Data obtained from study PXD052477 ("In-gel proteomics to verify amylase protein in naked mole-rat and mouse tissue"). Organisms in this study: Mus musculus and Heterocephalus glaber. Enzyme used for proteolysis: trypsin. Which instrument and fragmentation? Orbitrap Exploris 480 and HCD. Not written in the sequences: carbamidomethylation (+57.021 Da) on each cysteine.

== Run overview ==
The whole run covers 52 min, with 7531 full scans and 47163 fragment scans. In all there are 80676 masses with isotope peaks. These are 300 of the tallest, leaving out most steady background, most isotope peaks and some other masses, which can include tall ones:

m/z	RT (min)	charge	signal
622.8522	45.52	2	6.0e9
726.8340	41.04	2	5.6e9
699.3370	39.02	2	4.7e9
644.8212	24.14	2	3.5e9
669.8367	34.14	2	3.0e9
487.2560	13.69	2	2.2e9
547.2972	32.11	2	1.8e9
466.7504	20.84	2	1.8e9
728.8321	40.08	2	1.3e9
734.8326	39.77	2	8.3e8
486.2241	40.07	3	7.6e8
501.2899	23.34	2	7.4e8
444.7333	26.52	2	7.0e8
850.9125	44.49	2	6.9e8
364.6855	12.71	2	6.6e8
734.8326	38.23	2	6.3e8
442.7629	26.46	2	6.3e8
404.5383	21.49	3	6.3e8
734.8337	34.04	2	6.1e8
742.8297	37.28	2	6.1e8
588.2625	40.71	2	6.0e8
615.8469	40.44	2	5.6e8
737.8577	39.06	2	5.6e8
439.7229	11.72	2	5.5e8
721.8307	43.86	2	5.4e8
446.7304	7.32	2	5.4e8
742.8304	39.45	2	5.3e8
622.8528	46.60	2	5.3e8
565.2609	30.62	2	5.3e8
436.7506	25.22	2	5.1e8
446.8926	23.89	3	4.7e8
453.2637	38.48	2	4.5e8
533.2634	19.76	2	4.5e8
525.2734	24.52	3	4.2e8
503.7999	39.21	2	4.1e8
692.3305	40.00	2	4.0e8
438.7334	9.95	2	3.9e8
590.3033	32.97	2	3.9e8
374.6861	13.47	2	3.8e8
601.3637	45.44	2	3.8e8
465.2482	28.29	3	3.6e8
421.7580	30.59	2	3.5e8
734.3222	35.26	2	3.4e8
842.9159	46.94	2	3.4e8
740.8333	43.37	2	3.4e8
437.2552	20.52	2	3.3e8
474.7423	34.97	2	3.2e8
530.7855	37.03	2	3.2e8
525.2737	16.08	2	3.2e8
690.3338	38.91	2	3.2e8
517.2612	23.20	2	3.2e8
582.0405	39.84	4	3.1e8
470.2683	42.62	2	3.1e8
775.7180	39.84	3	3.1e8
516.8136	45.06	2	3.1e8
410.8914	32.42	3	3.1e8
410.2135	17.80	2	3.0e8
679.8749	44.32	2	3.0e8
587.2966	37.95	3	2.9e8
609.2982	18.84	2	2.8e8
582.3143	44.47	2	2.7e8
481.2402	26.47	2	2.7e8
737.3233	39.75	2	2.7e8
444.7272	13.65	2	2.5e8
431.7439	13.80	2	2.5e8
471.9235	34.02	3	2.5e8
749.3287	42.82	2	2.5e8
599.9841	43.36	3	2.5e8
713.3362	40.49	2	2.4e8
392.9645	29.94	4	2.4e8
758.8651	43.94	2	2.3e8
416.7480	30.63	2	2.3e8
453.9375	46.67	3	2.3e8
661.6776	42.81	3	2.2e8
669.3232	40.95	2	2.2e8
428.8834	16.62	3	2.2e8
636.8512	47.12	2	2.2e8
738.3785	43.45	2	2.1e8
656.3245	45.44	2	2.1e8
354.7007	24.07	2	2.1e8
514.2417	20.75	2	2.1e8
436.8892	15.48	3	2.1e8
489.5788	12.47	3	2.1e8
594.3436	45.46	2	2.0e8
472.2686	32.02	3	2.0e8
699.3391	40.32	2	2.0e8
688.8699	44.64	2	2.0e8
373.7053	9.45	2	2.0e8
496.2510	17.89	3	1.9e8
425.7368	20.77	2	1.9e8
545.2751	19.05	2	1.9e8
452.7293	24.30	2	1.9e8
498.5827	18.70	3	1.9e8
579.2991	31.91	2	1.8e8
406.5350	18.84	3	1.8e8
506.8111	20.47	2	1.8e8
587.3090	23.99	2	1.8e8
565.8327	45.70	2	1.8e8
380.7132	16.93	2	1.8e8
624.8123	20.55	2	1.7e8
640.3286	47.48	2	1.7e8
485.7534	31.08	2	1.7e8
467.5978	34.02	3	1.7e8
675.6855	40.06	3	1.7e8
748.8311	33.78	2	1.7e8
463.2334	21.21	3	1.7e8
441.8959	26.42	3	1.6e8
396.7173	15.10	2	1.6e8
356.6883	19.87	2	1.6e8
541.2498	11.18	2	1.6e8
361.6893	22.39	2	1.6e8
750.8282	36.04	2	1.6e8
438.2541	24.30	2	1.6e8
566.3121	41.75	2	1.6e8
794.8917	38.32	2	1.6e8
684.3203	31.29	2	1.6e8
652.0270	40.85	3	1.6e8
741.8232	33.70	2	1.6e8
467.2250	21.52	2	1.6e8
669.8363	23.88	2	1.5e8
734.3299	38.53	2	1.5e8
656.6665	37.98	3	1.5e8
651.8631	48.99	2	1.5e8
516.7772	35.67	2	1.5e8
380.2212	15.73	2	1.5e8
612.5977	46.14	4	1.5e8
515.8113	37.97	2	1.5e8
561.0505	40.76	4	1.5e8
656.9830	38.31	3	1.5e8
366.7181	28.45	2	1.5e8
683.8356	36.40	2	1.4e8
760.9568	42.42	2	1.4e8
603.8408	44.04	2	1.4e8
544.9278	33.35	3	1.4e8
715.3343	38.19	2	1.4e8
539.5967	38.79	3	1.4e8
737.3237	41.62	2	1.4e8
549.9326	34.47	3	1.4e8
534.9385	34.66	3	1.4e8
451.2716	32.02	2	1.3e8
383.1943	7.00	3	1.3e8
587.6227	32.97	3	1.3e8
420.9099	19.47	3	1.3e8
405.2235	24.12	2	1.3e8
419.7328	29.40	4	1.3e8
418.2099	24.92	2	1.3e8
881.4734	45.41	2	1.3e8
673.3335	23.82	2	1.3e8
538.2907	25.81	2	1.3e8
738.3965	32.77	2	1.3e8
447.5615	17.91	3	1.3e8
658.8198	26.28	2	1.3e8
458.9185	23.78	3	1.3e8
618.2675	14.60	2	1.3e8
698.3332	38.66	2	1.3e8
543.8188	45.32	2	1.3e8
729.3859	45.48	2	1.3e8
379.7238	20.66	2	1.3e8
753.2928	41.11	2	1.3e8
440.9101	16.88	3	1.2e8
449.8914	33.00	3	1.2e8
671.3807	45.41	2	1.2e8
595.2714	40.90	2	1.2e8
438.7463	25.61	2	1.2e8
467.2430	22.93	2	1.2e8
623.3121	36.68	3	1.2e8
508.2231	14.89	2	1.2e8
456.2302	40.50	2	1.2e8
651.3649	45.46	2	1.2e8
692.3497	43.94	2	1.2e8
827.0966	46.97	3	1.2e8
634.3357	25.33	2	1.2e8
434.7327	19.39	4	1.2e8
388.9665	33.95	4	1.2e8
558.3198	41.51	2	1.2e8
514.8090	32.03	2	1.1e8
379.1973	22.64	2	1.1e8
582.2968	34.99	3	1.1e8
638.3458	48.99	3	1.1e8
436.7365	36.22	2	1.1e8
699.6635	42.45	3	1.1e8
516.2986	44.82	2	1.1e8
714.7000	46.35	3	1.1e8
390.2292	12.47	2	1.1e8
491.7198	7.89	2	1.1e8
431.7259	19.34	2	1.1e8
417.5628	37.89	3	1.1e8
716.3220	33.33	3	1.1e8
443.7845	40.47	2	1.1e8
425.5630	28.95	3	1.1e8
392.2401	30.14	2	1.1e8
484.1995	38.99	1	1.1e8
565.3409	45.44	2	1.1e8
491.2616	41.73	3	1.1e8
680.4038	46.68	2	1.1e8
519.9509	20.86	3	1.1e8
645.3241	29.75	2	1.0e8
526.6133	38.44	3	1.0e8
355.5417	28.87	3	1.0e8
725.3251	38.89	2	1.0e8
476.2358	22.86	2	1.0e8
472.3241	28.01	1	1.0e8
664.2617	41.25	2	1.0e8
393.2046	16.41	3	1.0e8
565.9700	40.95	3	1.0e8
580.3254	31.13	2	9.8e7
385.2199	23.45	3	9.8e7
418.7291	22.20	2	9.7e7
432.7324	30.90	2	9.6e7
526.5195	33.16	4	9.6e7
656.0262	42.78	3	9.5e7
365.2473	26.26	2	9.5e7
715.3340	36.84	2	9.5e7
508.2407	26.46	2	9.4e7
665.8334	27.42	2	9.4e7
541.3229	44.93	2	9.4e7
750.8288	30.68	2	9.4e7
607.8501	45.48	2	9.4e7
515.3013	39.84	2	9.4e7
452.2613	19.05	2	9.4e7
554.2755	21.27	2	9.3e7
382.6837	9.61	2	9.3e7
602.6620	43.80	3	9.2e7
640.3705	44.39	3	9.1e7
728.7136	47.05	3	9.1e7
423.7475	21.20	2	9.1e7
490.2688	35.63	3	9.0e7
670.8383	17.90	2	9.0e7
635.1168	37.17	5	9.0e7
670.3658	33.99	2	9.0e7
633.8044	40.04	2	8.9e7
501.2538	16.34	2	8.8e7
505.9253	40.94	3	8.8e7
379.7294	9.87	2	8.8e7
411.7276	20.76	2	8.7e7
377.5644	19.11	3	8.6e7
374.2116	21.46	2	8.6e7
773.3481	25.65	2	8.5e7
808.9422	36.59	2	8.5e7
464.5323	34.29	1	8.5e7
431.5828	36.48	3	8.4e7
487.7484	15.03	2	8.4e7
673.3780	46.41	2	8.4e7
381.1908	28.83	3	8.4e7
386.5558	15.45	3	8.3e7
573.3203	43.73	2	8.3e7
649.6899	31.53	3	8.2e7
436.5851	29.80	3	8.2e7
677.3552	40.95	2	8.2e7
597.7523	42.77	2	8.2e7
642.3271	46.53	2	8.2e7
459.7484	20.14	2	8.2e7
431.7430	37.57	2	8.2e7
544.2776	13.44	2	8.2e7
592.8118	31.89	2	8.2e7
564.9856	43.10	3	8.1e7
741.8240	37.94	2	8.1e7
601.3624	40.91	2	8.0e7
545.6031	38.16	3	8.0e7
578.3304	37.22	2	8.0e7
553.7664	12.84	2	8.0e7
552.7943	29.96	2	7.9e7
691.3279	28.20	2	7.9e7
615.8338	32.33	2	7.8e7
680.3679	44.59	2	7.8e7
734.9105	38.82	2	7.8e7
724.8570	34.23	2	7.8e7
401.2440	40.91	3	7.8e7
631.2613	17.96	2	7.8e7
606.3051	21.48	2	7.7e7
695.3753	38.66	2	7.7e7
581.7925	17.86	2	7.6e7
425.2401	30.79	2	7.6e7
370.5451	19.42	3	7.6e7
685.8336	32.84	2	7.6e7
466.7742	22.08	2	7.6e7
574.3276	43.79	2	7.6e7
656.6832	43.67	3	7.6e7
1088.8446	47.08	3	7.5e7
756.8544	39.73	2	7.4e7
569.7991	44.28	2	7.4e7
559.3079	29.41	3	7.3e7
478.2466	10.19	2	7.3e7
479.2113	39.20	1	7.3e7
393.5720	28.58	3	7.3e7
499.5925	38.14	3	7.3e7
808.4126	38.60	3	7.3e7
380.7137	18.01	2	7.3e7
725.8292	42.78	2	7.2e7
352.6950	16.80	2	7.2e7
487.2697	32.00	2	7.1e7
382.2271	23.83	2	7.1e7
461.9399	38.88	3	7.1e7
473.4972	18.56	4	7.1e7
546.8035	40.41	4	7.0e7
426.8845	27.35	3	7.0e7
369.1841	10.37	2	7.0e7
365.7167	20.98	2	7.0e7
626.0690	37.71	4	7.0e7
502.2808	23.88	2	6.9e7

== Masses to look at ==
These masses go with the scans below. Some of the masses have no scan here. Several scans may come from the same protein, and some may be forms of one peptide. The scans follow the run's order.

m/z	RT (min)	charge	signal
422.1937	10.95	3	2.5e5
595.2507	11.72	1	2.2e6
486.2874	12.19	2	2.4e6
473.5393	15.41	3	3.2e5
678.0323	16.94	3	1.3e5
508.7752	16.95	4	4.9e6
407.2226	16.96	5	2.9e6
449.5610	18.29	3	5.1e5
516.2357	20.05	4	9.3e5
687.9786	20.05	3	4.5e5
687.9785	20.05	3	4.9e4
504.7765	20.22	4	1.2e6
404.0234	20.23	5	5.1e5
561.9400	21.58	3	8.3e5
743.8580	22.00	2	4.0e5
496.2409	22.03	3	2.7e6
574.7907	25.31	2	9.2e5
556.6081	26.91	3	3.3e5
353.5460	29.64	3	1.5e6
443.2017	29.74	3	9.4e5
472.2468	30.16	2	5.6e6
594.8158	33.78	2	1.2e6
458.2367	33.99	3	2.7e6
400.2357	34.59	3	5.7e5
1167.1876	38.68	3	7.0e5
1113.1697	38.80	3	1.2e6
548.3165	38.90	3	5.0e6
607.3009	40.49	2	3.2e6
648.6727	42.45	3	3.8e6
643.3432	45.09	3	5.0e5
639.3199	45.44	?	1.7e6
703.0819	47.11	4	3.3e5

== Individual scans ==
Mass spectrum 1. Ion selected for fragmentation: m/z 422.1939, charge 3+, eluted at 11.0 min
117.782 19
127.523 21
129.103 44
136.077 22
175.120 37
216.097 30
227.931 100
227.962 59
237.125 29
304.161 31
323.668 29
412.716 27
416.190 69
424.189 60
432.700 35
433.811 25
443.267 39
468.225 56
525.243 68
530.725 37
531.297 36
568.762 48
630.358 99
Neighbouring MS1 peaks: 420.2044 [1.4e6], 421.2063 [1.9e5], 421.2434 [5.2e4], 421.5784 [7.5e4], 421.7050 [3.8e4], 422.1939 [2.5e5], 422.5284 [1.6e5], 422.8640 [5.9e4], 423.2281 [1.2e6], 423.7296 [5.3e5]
Proposed peptide: QSNAW(+31.99)GREER
Assignment confidence: fairly high
From: Galectin (Lgals3, A0AAX6NRX3, Heterocephalus glaber)
Labelled peaks: 175.120 -> y1, 304.161 -> y2, 323.668 -> y5^2, 432.700 -> y6^2, 468.225 -> y7^2, 525.243 -> y8^2, 568.762 -> y9^2, 216.097 -> b2, 424.189 -> y6-NH3^2, 416.190 -> precursor-H2O^3

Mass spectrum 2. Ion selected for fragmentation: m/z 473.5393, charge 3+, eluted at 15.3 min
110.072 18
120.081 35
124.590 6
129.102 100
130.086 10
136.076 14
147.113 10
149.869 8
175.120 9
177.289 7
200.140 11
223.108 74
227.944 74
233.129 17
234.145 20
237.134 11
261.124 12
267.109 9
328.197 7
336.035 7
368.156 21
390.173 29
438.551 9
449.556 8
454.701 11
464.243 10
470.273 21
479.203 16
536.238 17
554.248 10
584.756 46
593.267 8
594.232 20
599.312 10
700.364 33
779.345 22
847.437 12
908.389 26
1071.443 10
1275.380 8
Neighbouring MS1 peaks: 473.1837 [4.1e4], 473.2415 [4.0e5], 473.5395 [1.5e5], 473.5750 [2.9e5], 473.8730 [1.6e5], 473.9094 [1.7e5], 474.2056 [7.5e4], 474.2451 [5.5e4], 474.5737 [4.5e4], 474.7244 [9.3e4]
Proposed peptide: SYPYEGKDGSCR
Assignment confidence: high
From: Cathepsin L1-like (LOC101717733, A0AAX6Q3D7, Heterocephalus glaber)
Labelled peaks: 175.120 -> y1, 479.203 -> y4, 594.232 -> y5, 779.345 -> y7, 390.173 -> y7^2, 908.389 -> y8, 454.701 -> y8^2, 1071.443 -> y9, 536.238 -> y9^2, 584.756 -> y10^2, 223.108 -> a2, 136.076 -> imm(Y)

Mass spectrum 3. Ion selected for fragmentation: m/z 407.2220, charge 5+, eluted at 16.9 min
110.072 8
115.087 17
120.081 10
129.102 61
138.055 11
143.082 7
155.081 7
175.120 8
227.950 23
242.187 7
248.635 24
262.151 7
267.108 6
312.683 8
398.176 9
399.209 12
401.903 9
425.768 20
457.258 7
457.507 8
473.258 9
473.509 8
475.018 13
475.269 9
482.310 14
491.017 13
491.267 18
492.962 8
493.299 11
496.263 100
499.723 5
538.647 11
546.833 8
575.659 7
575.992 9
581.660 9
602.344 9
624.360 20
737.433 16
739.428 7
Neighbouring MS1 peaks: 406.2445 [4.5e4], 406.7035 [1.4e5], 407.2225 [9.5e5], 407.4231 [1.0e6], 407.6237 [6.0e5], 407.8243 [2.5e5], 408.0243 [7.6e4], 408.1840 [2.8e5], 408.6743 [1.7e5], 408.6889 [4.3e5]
Proposed peptide: AAM(+15.99)EHAGKQEILLKPHSR
Assignment confidence: high
From: Glycerate kinase (GLYCTK, G5AXM5, Heterocephalus glaber)
Labelled peaks: 175.120 -> y1, 262.151 -> y2, 399.209 -> y3, 496.263 -> y4, 248.635 -> y4^2, 624.360 -> y5, 312.683 -> y5^2, 425.768 -> y7^2, 482.310 -> y8^2, 546.833 -> y9^2, 492.962 -> y13^3, 538.647 -> y14^3, 581.660 -> y15^3, 143.082 -> b2, 602.344 -> y10-NH3^2, 398.176 -> b8-NH3^2, 115.087 -> a2, 242.187 -> int LK, 267.108 -> int EH, 110.072 -> imm(H), 493.299 -> y13^3 isotope

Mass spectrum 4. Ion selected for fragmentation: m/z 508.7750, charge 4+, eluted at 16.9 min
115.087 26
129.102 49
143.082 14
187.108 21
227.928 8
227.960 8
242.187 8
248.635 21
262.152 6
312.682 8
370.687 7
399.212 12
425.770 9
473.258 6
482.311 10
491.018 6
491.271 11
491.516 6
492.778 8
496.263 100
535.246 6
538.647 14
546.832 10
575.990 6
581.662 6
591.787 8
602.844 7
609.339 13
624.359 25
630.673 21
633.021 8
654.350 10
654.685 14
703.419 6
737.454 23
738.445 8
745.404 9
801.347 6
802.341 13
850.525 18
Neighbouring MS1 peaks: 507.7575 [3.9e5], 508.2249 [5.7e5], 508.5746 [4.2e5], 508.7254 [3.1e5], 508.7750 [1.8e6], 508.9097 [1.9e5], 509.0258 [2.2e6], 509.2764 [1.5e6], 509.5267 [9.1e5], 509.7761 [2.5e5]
Same neutral mass as scan 3, in a different charge state and at about the same time. The peaks in common include that scan's y4^2, y5, y5^2, y7^2, y8^2, y9^2, y14^3 and y15^3.
Proposed peptide: AAM(+15.99)EHAGKQEILLKPHSR
Assignment confidence: high
From: Glycerate kinase (GLYCTK, G5AXM5, Heterocephalus glaber)
Labelled peaks: 262.152 -> y2, 399.212 -> y3, 496.263 -> y4, 248.635 -> y4^2, 624.359 -> y5, 312.682 -> y5^2, 850.525 -> y7, 425.770 -> y7^2, 482.311 -> y8^2, 546.832 -> y9^2, 703.419 -> y12^2, 538.647 -> y14^3, 581.662 -> y15^3, 630.673 -> y16^3, 473.258 -> y16^4, 654.350 -> y17^3, 491.018 -> y17^4, 143.082 -> b2, 535.246 -> b10^2, 591.787 -> b11^2, 115.087 -> a2, 492.778 -> precursor-CH4SO^4, 242.187 -> int LK, 491.271 -> y17^4 isotope, 654.685 -> y17^3 isotope

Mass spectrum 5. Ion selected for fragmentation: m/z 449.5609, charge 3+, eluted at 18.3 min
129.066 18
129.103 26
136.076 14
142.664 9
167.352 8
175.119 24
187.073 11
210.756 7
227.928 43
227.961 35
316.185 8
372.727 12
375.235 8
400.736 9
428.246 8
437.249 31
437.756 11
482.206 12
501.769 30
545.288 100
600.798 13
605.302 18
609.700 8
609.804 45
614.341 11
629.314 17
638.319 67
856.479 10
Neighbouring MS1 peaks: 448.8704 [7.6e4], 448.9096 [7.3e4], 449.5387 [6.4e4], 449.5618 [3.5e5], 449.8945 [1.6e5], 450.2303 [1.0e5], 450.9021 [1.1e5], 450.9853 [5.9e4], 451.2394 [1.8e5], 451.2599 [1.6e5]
Proposed peptide: AGESEELSNVRR
Assignment confidence: high
From: Acyl-CoA-binding domain-containing protein 5 (GW7_03488, G5AUW4, Heterocephalus glaber)
Labelled peaks: 175.119 -> y1, 316.185 -> y5^2, 372.727 -> y6^2, 437.249 -> y7^2, 501.769 -> y8^2, 545.288 -> y9^2, 609.804 -> y10^2, 638.319 -> y11^2, 129.066 -> b2, 614.341 -> y5-NH3, 428.246 -> y7-H2O^2, 600.798 -> y10-H2O^2, 629.314 -> y11-H2O^2, 187.073 -> int GE

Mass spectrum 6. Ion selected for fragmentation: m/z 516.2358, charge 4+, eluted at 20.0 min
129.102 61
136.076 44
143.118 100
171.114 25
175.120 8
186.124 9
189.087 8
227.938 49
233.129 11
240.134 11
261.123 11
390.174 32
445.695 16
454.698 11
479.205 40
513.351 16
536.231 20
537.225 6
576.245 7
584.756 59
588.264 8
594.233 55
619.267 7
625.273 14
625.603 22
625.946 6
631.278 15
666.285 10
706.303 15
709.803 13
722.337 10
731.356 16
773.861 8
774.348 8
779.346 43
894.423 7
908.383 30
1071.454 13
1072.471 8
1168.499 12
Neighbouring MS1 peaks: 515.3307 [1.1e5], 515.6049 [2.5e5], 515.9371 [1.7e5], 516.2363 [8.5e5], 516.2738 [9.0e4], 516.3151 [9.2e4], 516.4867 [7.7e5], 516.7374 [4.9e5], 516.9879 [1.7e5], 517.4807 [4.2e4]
Relative to scan 2, this peptide measures about 643.32 Da heavier. The peaks in common include that scan's y5, y7, y7^2, y8, y8^2, y9, y9^2 and y10^2.
Proposed peptide: GLESEKSYPYEGKDGSCR
Assignment confidence: high
From: Cathepsin L1-like (LOC101717733, A0AAX6Q3D7, Heterocephalus glaber)
Labelled peaks: 175.120 -> y1, 479.205 -> y4, 594.233 -> y5, 722.337 -> y6, 779.346 -> y7, 390.174 -> y7^2, 908.383 -> y8, 454.698 -> y8^2, 1071.454 -> y9, 536.231 -> y9^2, 1168.499 -> y10, 584.756 -> y10^2, 666.285 -> y11^2, 709.803 -> y12^2, 773.861 -> y13^2, 588.264 -> y15^3, 631.278 -> y16^3, 171.114 -> b2, 731.356 -> b7, 894.423 -> b8, 445.695 -> y8-H2O^2, 576.245 -> y10-NH3^2, 143.118 -> a2, 186.124 -> int GK, 233.129 -> int YP-CO, 261.123 -> int YP, 136.076 -> imm(Y)

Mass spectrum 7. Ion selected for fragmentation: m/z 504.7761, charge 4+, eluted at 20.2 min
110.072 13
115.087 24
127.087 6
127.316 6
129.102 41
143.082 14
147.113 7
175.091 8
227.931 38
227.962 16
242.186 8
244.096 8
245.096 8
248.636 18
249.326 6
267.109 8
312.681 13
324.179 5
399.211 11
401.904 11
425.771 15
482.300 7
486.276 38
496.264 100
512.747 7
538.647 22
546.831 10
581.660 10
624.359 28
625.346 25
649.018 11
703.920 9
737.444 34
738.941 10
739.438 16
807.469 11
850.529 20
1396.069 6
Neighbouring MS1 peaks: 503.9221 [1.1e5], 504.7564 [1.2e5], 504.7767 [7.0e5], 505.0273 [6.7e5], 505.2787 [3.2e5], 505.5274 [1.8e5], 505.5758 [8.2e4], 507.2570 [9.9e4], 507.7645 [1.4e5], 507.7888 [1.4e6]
Relative to scan 4, the neutral mass is about 16.00 Da lighter. The peaks in common include that scan's y4^2, y5, y5^2, y7, y7^2, y9^2, y14^3 and y15^3. Shifted by that mass, divided by the ion's charge: that scan's y16^3 to 625.346, y17^3 to 649.018.
Proposed peptide: AAMEHAGKQEILLKPHSR
Assignment confidence: high
From: Glycerate kinase (GLYCTK, G5AXM5, Heterocephalus glaber)
Labelled peaks: 399.211 -> y3, 496.264 -> y4, 248.636 -> y4^2, 624.359 -> y5, 312.681 -> y5^2, 737.444 -> y6, 850.529 -> y7, 425.771 -> y7^2, 546.831 -> y9^2, 738.941 -> y13^2, 807.469 -> y14^2, 538.647 -> y14^3, 581.660 -> y15^3, 625.346 -> y16^3, 649.018 -> y17^3, 143.082 -> b2, 115.087 -> a2, 242.186 -> int LK, 267.109 -> int EH, 110.072 -> imm(H), 739.438 -> y13^2 isotope

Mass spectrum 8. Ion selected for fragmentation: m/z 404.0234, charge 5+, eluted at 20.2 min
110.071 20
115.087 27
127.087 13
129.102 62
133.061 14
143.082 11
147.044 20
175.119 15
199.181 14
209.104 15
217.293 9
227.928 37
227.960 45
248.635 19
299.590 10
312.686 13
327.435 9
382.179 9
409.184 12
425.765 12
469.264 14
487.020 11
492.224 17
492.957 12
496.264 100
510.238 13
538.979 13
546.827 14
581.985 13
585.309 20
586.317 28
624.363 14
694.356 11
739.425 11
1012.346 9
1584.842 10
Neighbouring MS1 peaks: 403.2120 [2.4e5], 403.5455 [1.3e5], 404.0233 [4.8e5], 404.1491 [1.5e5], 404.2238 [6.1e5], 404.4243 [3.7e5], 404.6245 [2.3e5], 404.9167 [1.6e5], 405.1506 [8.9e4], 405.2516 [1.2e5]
The same neutral mass as scan 7, in a different charge state and at about the same time. The peaks in common include that scan's b2, y4, y4^2, y5, y5^2, y7^2 and y9^2.
Proposed peptide: AAMEHAGKQEILLKPHSR
Assignment confidence: fairly high
From: Glycerate kinase (GLYCTK, G5AXM5, Heterocephalus glaber)
Labelled peaks: 175.119 -> y1, 496.264 -> y4, 248.635 -> y4^2, 624.363 -> y5, 312.686 -> y5^2, 425.765 -> y7^2, 546.827 -> y9^2, 492.957 -> y13^3, 143.082 -> b2, 382.179 -> y3-NH3, 115.087 -> a2, 110.071 -> imm(H)

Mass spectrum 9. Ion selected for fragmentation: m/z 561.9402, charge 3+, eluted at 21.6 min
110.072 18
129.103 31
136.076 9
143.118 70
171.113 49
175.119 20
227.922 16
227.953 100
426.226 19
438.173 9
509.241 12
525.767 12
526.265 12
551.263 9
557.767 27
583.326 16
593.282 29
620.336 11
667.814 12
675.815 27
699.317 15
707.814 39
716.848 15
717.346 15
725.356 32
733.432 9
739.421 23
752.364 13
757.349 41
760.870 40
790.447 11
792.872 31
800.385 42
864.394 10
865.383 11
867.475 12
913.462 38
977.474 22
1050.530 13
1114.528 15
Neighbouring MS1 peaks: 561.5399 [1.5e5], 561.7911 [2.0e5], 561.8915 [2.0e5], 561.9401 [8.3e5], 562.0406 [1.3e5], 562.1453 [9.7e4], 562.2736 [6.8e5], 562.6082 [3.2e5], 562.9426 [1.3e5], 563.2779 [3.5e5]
Proposed peptide: VAVNDAHLM(+15.99)QYNHR
Assignment confidence: high
From: Galectin (Lgals3, A0AAX6NRX3, Heterocephalus glaber)
Labelled peaks: 175.119 -> y1, 426.226 -> y3, 717.346 -> y5, 864.394 -> y6, 977.474 -> y7, 1114.528 -> y8, 557.767 -> y8^2, 593.282 -> y9^2, 707.814 -> y11^2, 757.349 -> y12^2, 792.872 -> y13^2, 171.113 -> b2, 800.385 -> y6-CH4SO, 913.462 -> y7-CH4SO, 1050.530 -> y8-CH4SO, 525.767 -> y8-CH4SO^2, 699.317 -> y11-NH3^2, 725.356 -> y12-CH4SO^2, 760.870 -> y13-CH4SO^2, 143.118 -> a2, 438.173 -> int NDAH, 110.072 -> imm(H), 136.076 -> imm(Y), 526.265 -> y8-CH4SO^2 isotope

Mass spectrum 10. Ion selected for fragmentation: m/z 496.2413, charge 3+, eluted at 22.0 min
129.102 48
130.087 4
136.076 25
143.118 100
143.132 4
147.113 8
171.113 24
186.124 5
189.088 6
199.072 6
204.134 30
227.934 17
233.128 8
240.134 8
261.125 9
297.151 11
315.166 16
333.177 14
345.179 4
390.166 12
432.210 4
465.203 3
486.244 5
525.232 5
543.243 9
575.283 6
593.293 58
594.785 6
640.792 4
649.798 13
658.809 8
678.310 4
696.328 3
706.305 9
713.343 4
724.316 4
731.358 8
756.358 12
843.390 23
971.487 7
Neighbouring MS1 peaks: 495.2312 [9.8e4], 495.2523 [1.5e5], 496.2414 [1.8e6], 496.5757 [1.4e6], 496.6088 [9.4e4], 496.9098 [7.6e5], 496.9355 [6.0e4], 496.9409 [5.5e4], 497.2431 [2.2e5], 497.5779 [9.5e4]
Against scan 6, this peptide measures about 575.21 Da lighter. The peaks in common include that scan's b2 and b7. Moved by the same mass, divided by the ion's charge: scan 6's y7 to 204.134 (y2 here), y8 to 333.177 (y3 here), y10 to 593.293 (y5 here), y10^2 to 297.151 (y5^2 here), y13^2 to 486.244 (y8^2 here).
Proposed peptide: GLESEKSYPYEGK
Assignment confidence: high
From: Cathepsin L1-like (LOC101717733, A0AAX6Q3D7, Heterocephalus glaber)
Labelled peaks: 147.113 -> y1, 204.134 -> y2, 333.177 -> y3, 593.293 -> y5, 297.151 -> y5^2, 756.358 -> y6, 843.390 -> y7, 971.487 -> y8, 486.244 -> y8^2, 658.809 -> y11^2, 171.113 -> b2, 731.358 -> b7, 129.102 -> y1-H2O, 130.087 -> y1-NH3, 186.124 -> y2-H2O, 315.166 -> y3-H2O, 575.283 -> y5-H2O, 649.798 -> y11-H2O^2, 713.343 -> b7-H2O, 143.118 -> a2, 233.128 -> int YP-CO, 261.125 -> int YP, 345.179 -> int SEK, 390.166 -> int PYE, 432.210 -> int SEKS, 136.076 -> imm(Y)

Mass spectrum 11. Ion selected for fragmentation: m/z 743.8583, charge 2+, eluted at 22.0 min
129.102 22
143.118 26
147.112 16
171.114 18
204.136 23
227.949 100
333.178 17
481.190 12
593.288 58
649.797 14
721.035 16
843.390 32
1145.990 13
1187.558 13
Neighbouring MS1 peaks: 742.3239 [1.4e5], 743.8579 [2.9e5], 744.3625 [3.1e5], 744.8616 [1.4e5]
The same neutral mass as scan 10, at another charge and at about the same time. Shared peaks include that scan's b2, y1, y2, y3, y5 and y7.
Proposed peptide: GLESEKSYPYEGK
Assignment confidence: high
From: Cathepsin L1-like (LOC101717733, A0AAX6Q3D7, Heterocephalus glaber)
Labelled peaks: 147.112 -> y1, 204.136 -> y2, 333.178 -> y3, 593.288 -> y5, 843.390 -> y7, 1187.558 -> y10, 171.114 -> b2, 129.102 -> y1-H2O, 649.797 -> y11-H2O^2, 143.118 -> a2

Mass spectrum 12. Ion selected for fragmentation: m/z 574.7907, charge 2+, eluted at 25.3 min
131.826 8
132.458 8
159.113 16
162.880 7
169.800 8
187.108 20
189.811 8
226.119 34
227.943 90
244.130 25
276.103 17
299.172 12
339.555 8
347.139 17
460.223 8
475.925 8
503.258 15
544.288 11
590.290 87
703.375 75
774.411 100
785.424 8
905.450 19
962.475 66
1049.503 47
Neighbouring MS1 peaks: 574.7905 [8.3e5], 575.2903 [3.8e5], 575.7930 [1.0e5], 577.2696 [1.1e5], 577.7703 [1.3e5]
Proposed peptide: VSGMALSEQAR
Assignment confidence: high
From: Glycerate kinase (GLYCTK, G5AXM5, Heterocephalus glaber)
Labelled peaks: 503.258 -> y4, 590.290 -> y5, 703.375 -> y6, 774.411 -> y7, 905.450 -> y8, 962.475 -> y9, 1049.503 -> y10, 187.108 -> b2, 244.130 -> b3, 226.119 -> b3-H2O, 159.113 -> a2, 276.103 -> int SGM, 347.139 -> int SGMA

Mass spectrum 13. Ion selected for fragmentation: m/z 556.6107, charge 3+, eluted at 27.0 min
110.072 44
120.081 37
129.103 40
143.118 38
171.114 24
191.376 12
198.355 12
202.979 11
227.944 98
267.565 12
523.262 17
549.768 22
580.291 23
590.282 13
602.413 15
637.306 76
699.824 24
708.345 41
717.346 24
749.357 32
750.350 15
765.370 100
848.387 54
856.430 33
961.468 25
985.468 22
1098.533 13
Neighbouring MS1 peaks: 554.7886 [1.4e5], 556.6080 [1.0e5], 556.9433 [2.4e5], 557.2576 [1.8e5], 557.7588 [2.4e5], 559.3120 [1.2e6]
Relative to scan 9, the neutral mass is about 15.99 Da lighter. Recurring here: that scan's b2 and y5. Moved by the same mass, divided by the ion's charge: that scan's y6 to 848.387, y7 to 961.468, y8 to 1098.533, y8^2 to 549.768, y11^2 to 699.824.
Proposed peptide: VAVNDAHLMQYNHR
Assignment confidence: fairly high
From: Galectin (Lgals3, A0AAX6NRX3, Heterocephalus glaber)
Labelled peaks: 717.346 -> y5, 848.387 -> y6, 961.468 -> y7, 1098.533 -> y8, 549.768 -> y8^2, 699.824 -> y11^2, 749.357 -> y12^2, 171.114 -> b2, 143.118 -> a2, 110.072 -> imm(H)

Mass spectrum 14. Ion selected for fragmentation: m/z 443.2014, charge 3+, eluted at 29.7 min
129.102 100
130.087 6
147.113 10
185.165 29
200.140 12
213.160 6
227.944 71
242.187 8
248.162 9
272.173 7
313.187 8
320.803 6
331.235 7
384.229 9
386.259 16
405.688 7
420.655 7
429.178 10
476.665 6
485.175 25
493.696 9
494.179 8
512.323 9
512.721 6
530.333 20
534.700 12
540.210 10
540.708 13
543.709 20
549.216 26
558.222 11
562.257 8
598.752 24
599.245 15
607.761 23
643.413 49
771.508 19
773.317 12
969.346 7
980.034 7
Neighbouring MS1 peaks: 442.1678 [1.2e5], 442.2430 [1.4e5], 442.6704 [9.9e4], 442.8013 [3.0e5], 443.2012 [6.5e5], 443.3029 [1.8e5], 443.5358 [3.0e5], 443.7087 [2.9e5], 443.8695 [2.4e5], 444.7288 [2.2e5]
Proposed peptide: unidentified

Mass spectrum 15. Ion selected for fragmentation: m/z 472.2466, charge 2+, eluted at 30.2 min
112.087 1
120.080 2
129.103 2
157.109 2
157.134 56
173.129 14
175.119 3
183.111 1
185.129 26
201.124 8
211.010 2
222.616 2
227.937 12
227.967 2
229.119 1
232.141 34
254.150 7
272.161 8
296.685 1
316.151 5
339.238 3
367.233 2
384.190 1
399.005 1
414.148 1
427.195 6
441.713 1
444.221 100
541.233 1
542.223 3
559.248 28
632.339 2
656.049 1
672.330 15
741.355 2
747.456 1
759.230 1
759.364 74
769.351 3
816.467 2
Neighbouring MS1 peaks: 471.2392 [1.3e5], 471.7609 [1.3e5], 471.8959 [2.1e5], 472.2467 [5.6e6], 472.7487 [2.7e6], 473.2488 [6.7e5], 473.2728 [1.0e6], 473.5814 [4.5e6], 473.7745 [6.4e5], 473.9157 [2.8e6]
Proposed peptide: ALSLDPDGR
Assignment confidence: high
From: Glycerate kinase (GLYCTK, G5AXM5, Heterocephalus glaber)
Labelled peaks: 175.119 -> y1, 232.141 -> y2, 444.221 -> y4, 222.616 -> y4^2, 559.248 -> y5, 672.330 -> y6, 759.364 -> y7, 185.129 -> b2, 272.161 -> b3, 157.109 -> y1-H2O, 427.195 -> y4-NH3, 541.233 -> y5-H2O, 542.223 -> y5-NH3, 741.355 -> y7-H2O, 254.150 -> b3-H2O, 367.233 -> b4-H2O, 157.134 -> a2, 173.129 -> int LS-CO, 183.111 -> int LS-H2O, 201.124 -> int LS, 229.119 -> int LD, 316.151 -> int SLD, 112.087 -> imm(R-NH3)

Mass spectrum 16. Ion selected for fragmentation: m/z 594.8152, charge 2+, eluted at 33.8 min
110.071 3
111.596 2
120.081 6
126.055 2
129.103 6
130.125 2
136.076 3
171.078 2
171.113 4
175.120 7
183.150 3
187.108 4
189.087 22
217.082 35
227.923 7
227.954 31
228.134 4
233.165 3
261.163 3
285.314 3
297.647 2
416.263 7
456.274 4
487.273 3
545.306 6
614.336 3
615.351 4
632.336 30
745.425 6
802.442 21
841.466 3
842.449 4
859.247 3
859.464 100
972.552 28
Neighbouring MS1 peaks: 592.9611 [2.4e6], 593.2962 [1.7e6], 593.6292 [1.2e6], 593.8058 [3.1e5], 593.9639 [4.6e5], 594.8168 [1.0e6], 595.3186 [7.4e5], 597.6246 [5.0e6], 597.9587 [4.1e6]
Proposed peptide: SEIGGLSEQIR
Assignment confidence: high
From: 26S proteasome regulatory subunit 10B (Psmc6, P62334, Mus musculus)
Labelled peaks: 175.120 -> y1, 416.263 -> y3, 545.306 -> y4, 632.336 -> y5, 745.425 -> y6, 802.442 -> y7, 859.464 -> y8, 972.552 -> y9, 217.082 -> b2, 189.087 -> a2, 171.113 -> int IG, 228.134 -> int IGG

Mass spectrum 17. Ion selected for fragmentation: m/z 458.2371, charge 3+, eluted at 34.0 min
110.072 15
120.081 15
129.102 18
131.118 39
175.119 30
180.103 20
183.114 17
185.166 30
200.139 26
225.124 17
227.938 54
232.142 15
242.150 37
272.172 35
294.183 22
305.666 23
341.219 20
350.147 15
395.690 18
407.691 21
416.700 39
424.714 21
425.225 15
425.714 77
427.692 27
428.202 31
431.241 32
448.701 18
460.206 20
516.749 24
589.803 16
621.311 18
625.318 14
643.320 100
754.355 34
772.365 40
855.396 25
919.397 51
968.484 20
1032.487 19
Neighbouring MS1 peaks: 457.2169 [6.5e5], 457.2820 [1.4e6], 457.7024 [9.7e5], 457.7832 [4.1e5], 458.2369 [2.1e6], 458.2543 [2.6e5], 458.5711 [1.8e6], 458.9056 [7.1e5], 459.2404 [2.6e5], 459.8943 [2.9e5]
Proposed peptide: IQVLM(+15.99)EPDHFK
Assignment confidence: high
From: Galectin (Lgals3, A0AAX6NRX3, Heterocephalus glaber)
Labelled peaks: 294.183 -> y2, 431.241 -> y3, 643.320 -> y5, 772.365 -> y6, 919.397 -> y7, 460.206 -> y7^2, 1032.487 -> y8, 516.749 -> y8^2, 242.150 -> b2, 341.219 -> b3, 129.102 -> y1-H2O, 625.318 -> y5-H2O, 754.355 -> y6-H2O, 428.202 -> y7-CH4SO^2, 968.484 -> y8-CH4SO, 621.311 -> y10-H2O^2, 225.124 -> b2-NH3, 350.147 -> int PDH, 110.072 -> imm(H), 120.081 -> imm(F)

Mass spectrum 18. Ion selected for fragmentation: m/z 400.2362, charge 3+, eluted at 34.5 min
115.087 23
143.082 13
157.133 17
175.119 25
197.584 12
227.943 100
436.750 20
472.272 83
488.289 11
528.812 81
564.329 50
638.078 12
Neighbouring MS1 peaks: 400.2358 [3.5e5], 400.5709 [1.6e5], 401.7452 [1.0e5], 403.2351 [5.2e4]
Proposed peptide: AALAIRDLAER
Assignment confidence: high
From: Glycerate kinase (GLYCTK, G5AXM5, Heterocephalus glaber)
Labelled peaks: 175.119 -> y1, 488.289 -> y4, 436.750 -> y7^2, 472.272 -> y8^2, 528.812 -> y9^2, 564.329 -> y10^2, 143.082 -> b2, 115.087 -> a2

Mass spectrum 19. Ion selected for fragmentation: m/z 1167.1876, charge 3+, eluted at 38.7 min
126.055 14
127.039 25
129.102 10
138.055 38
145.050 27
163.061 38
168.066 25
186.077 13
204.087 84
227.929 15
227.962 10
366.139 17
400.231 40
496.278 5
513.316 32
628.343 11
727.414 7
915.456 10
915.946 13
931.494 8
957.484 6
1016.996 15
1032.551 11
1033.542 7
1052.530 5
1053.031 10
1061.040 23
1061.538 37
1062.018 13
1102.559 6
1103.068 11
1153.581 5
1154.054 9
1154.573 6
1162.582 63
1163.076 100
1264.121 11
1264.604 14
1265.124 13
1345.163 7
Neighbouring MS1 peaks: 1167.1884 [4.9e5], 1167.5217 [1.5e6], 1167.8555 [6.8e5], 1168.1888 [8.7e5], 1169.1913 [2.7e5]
Proposed peptide: YKPELSAAN(+1378.48)DTGFVDIPQR
Assignment confidence: fairly high
From: Cathepsin L1-like (LOC101717733, A0AAX6Q3D7, Heterocephalus glaber)
Labelled peaks: 400.231 -> y3, 513.316 -> y4, 628.343 -> y5, 727.414 -> y6, 931.494 -> y8, 1032.551 -> y9, 915.456 -> y17^2, 138.055 -> ox HexNAc fragment, 168.066 -> ox HexNAc-2H2O, 186.077 -> ox HexNAc-H2O, 204.087 -> ox HexNAc, 366.139 -> ox HexHexNAc, 1061.040 -> Y0^2, 1162.582 -> Y1^2, 1264.121 -> Y2^2, 1061.538 -> Y0^2 isotope, 1163.076 -> Y1^2 isotope

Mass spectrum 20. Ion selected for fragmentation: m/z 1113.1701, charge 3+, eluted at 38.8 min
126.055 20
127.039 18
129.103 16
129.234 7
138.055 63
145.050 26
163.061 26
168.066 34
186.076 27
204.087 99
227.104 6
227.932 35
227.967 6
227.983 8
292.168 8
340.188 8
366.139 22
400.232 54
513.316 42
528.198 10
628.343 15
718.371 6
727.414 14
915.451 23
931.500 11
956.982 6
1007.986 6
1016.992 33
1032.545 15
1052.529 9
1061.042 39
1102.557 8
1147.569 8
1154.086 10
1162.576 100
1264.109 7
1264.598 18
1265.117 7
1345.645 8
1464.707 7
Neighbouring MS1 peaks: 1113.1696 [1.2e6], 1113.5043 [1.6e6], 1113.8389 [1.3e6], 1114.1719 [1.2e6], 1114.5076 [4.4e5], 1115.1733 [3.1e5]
Proposed peptide: YKPELSAAN(+1216.42)DTGFVDIPQR
Assignment confidence: fairly high
From: Cathepsin L1-like (LOC101717733, A0AAX6Q3D7, Heterocephalus glaber)
Labelled peaks: 400.232 -> y3, 513.316 -> y4, 628.343 -> y5, 727.414 -> y6, 931.500 -> y8, 1032.545 -> y9, 1147.569 -> y10, 915.451 -> y17^2, 292.168 -> b2, 718.371 -> b6, 138.055 -> ox HexNAc fragment, 168.066 -> ox HexNAc-2H2O, 186.076 -> ox HexNAc-H2O, 204.087 -> ox HexNAc, 366.139 -> ox HexHexNAc, 528.198 -> ox Hex2HexNAc, 1061.042 -> Y0^2, 1162.576 -> Y1^2, 1264.109 -> Y2^2, 227.104 -> int PE, 340.188 -> int PEL

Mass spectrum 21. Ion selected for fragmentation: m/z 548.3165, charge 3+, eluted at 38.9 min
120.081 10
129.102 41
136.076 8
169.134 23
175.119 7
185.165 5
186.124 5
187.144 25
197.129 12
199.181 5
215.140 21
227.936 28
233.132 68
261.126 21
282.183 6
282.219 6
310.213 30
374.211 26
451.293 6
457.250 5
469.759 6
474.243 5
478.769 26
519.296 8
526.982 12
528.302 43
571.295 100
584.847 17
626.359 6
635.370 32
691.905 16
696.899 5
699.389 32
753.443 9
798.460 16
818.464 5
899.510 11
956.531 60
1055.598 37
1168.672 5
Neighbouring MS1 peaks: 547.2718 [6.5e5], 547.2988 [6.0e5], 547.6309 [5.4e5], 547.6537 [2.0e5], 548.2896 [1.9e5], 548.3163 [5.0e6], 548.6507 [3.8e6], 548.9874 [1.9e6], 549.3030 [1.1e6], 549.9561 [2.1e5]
Proposed peptide: M(+15.99)LITIVGTVKPNANR
Assignment confidence: high
From: Galectin (Lgals3, A0AAX6NRX3, Heterocephalus glaber)
Labelled peaks: 175.119 -> y1, 474.243 -> y4, 571.295 -> y5, 699.389 -> y6, 798.460 -> y7, 899.510 -> y8, 956.531 -> y9, 478.769 -> y9^2, 1055.598 -> y10, 528.302 -> y10^2, 1168.672 -> y11, 584.847 -> y11^2, 635.370 -> y12^2, 691.905 -> y13^2, 261.126 -> b2, 374.211 -> b3, 469.759 -> y9-H2O^2, 519.296 -> y10-H2O^2, 626.359 -> y12-H2O^2, 197.129 -> b2-CH4SO, 310.213 -> b3-CH4SO, 457.250 -> b4-H2O, 233.132 -> a2, 526.982 -> precursor-CH4SO^3, 187.144 -> int IT-CO, 215.140 -> int IT

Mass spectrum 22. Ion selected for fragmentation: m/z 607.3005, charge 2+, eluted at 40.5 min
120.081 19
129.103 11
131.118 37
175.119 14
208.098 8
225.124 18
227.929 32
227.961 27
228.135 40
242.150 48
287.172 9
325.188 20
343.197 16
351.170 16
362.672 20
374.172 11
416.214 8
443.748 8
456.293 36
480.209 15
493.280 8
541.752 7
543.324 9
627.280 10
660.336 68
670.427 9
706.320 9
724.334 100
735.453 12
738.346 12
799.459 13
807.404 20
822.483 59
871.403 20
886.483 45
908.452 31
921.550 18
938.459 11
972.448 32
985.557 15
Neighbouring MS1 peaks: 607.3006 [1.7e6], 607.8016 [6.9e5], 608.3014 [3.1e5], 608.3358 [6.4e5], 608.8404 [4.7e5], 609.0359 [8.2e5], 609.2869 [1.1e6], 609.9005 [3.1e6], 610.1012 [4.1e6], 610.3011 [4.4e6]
Proposed peptide: LQTFPFEM(+15.99)GK
Assignment confidence: high
From: Galectin (Lgals3, A0AAX6NRX3, Heterocephalus glaber)
Labelled peaks: 351.170 -> y3, 480.209 -> y4, 627.280 -> y5, 724.334 -> y6, 362.672 -> y6^2, 871.403 -> y7, 972.448 -> y8, 242.150 -> b2, 343.197 -> b3, 129.103 -> y1-H2O, 287.172 -> y3-CH4SO, 416.214 -> y4-CH4SO, 660.336 -> y6-CH4SO, 706.320 -> y6-H2O, 807.404 -> y7-CH4SO, 908.452 -> y8-CH4SO, 541.752 -> y9-H2O^2, 225.124 -> b2-NH3, 325.188 -> b3-H2O, 374.172 -> int PFE, 120.081 -> imm(F)

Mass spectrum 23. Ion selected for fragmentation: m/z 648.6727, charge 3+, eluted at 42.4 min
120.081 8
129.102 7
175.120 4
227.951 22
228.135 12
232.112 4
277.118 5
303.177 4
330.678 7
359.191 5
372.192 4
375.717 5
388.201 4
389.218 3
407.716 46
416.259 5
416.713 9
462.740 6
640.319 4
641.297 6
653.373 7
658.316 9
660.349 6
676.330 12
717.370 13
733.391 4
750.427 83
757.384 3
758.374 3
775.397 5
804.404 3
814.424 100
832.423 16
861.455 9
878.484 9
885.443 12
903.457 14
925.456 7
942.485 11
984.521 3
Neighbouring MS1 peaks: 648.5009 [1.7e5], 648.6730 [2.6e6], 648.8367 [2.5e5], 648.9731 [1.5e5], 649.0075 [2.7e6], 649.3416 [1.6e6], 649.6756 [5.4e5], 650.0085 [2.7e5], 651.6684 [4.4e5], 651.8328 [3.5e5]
Proposed peptide: QLFESAVGAVQPGPM(+15.99)LQR
Assignment confidence: high
From: Glycerate kinase (GLYCTK, G5AXM5, Heterocephalus glaber)
Labelled peaks: 175.120 -> y1, 303.177 -> y2, 416.259 -> y3, 660.349 -> y5, 330.678 -> y5^2, 717.370 -> y6, 359.191 -> y6^2, 814.424 -> y7, 407.716 -> y7^2, 942.485 -> y8, 389.218 -> b3, 676.330 -> b6, 775.397 -> b7, 832.423 -> b8, 903.457 -> b9, 653.373 -> y6-CH4SO, 750.427 -> y7-CH4SO, 375.717 -> y7-CH4SO^2, 878.484 -> y8-CH4SO, 925.456 -> y8-NH3, 372.192 -> b3-NH3, 658.316 -> b6-H2O, 757.384 -> b7-H2O, 758.374 -> b7-NH3, 885.443 -> b9-H2O, 984.521 -> b10-H2O, 228.135 -> int VQ, 277.118 -> int FE, 120.081 -> imm(F)

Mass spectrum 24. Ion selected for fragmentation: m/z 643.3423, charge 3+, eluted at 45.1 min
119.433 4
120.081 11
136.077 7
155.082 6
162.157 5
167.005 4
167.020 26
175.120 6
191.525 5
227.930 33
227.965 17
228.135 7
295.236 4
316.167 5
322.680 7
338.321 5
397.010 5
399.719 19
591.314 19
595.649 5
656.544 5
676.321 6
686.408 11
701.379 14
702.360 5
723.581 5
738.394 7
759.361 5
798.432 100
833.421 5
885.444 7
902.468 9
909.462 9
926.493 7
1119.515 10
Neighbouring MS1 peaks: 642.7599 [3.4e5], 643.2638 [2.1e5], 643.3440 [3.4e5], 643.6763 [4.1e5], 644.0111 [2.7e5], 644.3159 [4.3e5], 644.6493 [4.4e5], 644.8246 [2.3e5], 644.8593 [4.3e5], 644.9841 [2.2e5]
Compared with scan 23, the neutral mass is about 15.99 Da lighter. The peaks in common include that scan's y1. Shifted by that mass, divided by the ion's charge: that scan's y5^2 to 322.680, y6 to 701.379, y7 to 798.432, y7^2 to 399.719, y8 to 926.493.
Proposed peptide: QLFESAVGAVQPGPMLQR
Assignment confidence: fairly high
From: Glycerate kinase (GLYCTK, G5AXM5, Heterocephalus glaber)
Labelled peaks: 175.120 -> y1, 322.680 -> y5^2, 701.379 -> y6, 798.432 -> y7, 399.719 -> y7^2, 926.493 -> y8, 909.462 -> y8-NH3, 885.444 -> b9-H2O, 155.082 -> int PG, 228.135 -> int VQ, 120.081 -> imm(F)

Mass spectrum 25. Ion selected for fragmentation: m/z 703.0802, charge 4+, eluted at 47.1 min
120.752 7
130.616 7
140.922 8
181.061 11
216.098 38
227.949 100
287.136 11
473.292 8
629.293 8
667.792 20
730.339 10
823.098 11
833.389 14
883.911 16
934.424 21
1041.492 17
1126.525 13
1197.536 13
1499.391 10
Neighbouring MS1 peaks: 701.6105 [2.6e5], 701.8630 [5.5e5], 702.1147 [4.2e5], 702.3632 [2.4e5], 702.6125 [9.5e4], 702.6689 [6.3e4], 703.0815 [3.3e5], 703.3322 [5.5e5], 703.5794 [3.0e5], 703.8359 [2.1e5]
Proposed peptide: SQAAAEGLDVTTFLAHNDTHTFFCR
Assignment confidence: fairly high
From: Glycerate kinase (GLYCTK, G5AXM5, Heterocephalus glaber)
Labelled peaks: 629.293 -> y4, 730.339 -> y5, 1197.536 -> y9, 667.792 -> y10^2, 833.389 -> y13^2, 883.911 -> y14^2, 934.424 -> y15^2, 1041.492 -> y17^2, 1126.525 -> y19^2, 216.098 -> b2, 287.136 -> b3

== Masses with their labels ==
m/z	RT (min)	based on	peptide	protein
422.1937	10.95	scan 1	QSNAW(+31.99)GREER	Lgals3
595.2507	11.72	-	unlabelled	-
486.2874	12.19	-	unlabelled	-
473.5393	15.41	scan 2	SYPYEGKDGSCR	Cathepsin L1-like (A0AAX6Q3D7)
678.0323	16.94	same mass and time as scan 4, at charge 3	AAM(+15.99)EHAGKQEILLKPHSR	GLYCTK
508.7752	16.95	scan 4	AAM(+15.99)EHAGKQEILLKPHSR	GLYCTK
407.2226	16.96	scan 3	AAM(+15.99)EHAGKQEILLKPHSR	GLYCTK
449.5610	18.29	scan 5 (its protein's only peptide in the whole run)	AGESEELSNVRR	Acyl-CoA-binding domain-containing protein 5 (G5AUW4) (rests on one peptide)
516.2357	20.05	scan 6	GLESEKSYPYEGKDGSCR	Cathepsin L1-like (A0AAX6Q3D7)
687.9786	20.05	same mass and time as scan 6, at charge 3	GLESEKSYPYEGKDGSCR	Cathepsin L1-like (A0AAX6Q3D7)
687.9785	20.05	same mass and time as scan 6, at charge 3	GLESEKSYPYEGKDGSCR	Cathepsin L1-like (A0AAX6Q3D7)
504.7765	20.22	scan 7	AAMEHAGKQEILLKPHSR	GLYCTK
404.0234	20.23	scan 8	AAMEHAGKQEILLKPHSR	GLYCTK
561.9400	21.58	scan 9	VAVNDAHLM(+15.99)QYNHR	Lgals3
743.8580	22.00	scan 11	GLESEKSYPYEGK	Cathepsin L1-like (A0AAX6Q3D7)
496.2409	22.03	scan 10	GLESEKSYPYEGK	Cathepsin L1-like (A0AAX6Q3D7)
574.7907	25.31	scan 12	VSGMALSEQAR	GLYCTK
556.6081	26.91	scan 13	VAVNDAHLMQYNHR	Lgals3
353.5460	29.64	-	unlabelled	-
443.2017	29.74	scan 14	unlabelled	-
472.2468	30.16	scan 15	ALSLDPDGR	GLYCTK
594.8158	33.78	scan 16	SEIGGLSEQIR	Psmc6
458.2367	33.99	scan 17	IQVLM(+15.99)EPDHFK	Lgals3
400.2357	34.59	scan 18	AALAIRDLAER	GLYCTK
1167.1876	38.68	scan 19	YKPELSAAN(+1378.48)DTGFVDIPQR	Cathepsin L1-like (A0AAX6Q3D7)
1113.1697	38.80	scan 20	YKPELSAAN(+1216.42)DTGFVDIPQR	Cathepsin L1-like (A0AAX6Q3D7)
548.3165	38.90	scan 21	M(+15.99)LITIVGTVKPNANR	Lgals3
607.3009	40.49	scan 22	LQTFPFEM(+15.99)GK	Lgals3
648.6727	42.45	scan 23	QLFESAVGAVQPGPM(+15.99)LQR	GLYCTK
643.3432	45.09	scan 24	QLFESAVGAVQPGPMLQR	GLYCTK
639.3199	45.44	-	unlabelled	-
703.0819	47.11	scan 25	SQAAAEGLDVTTFLAHNDTHTFFCR	GLYCTK

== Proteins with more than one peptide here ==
- Scans 1, 9, 13, 17, 21 and 22: 5 peptides of Galectin (Lgals3, A0AAX6NRX3, Heterocephalus glaber). These scans cover residues 126-140, 173-192 and 196-220 of its 246 residues.
- Scans 2, 6, 10, 11, 19 and 20: 4 peptides of Cathepsin L1-like (LOC101717733, A0AAX6Q3D7, Heterocephalus glaber). These scans cover residues 195-231 of its 333 residues.
- Scans 3, 4, 7, 8, 12, 15, 18, 23, 24 and 25: 6 peptides of Glycerate kinase (GLYCTK, G5AXM5, Heterocephalus glaber). These scans cover residues 29-66, 118-135, 154-164 and 471-495 of its 523 residues.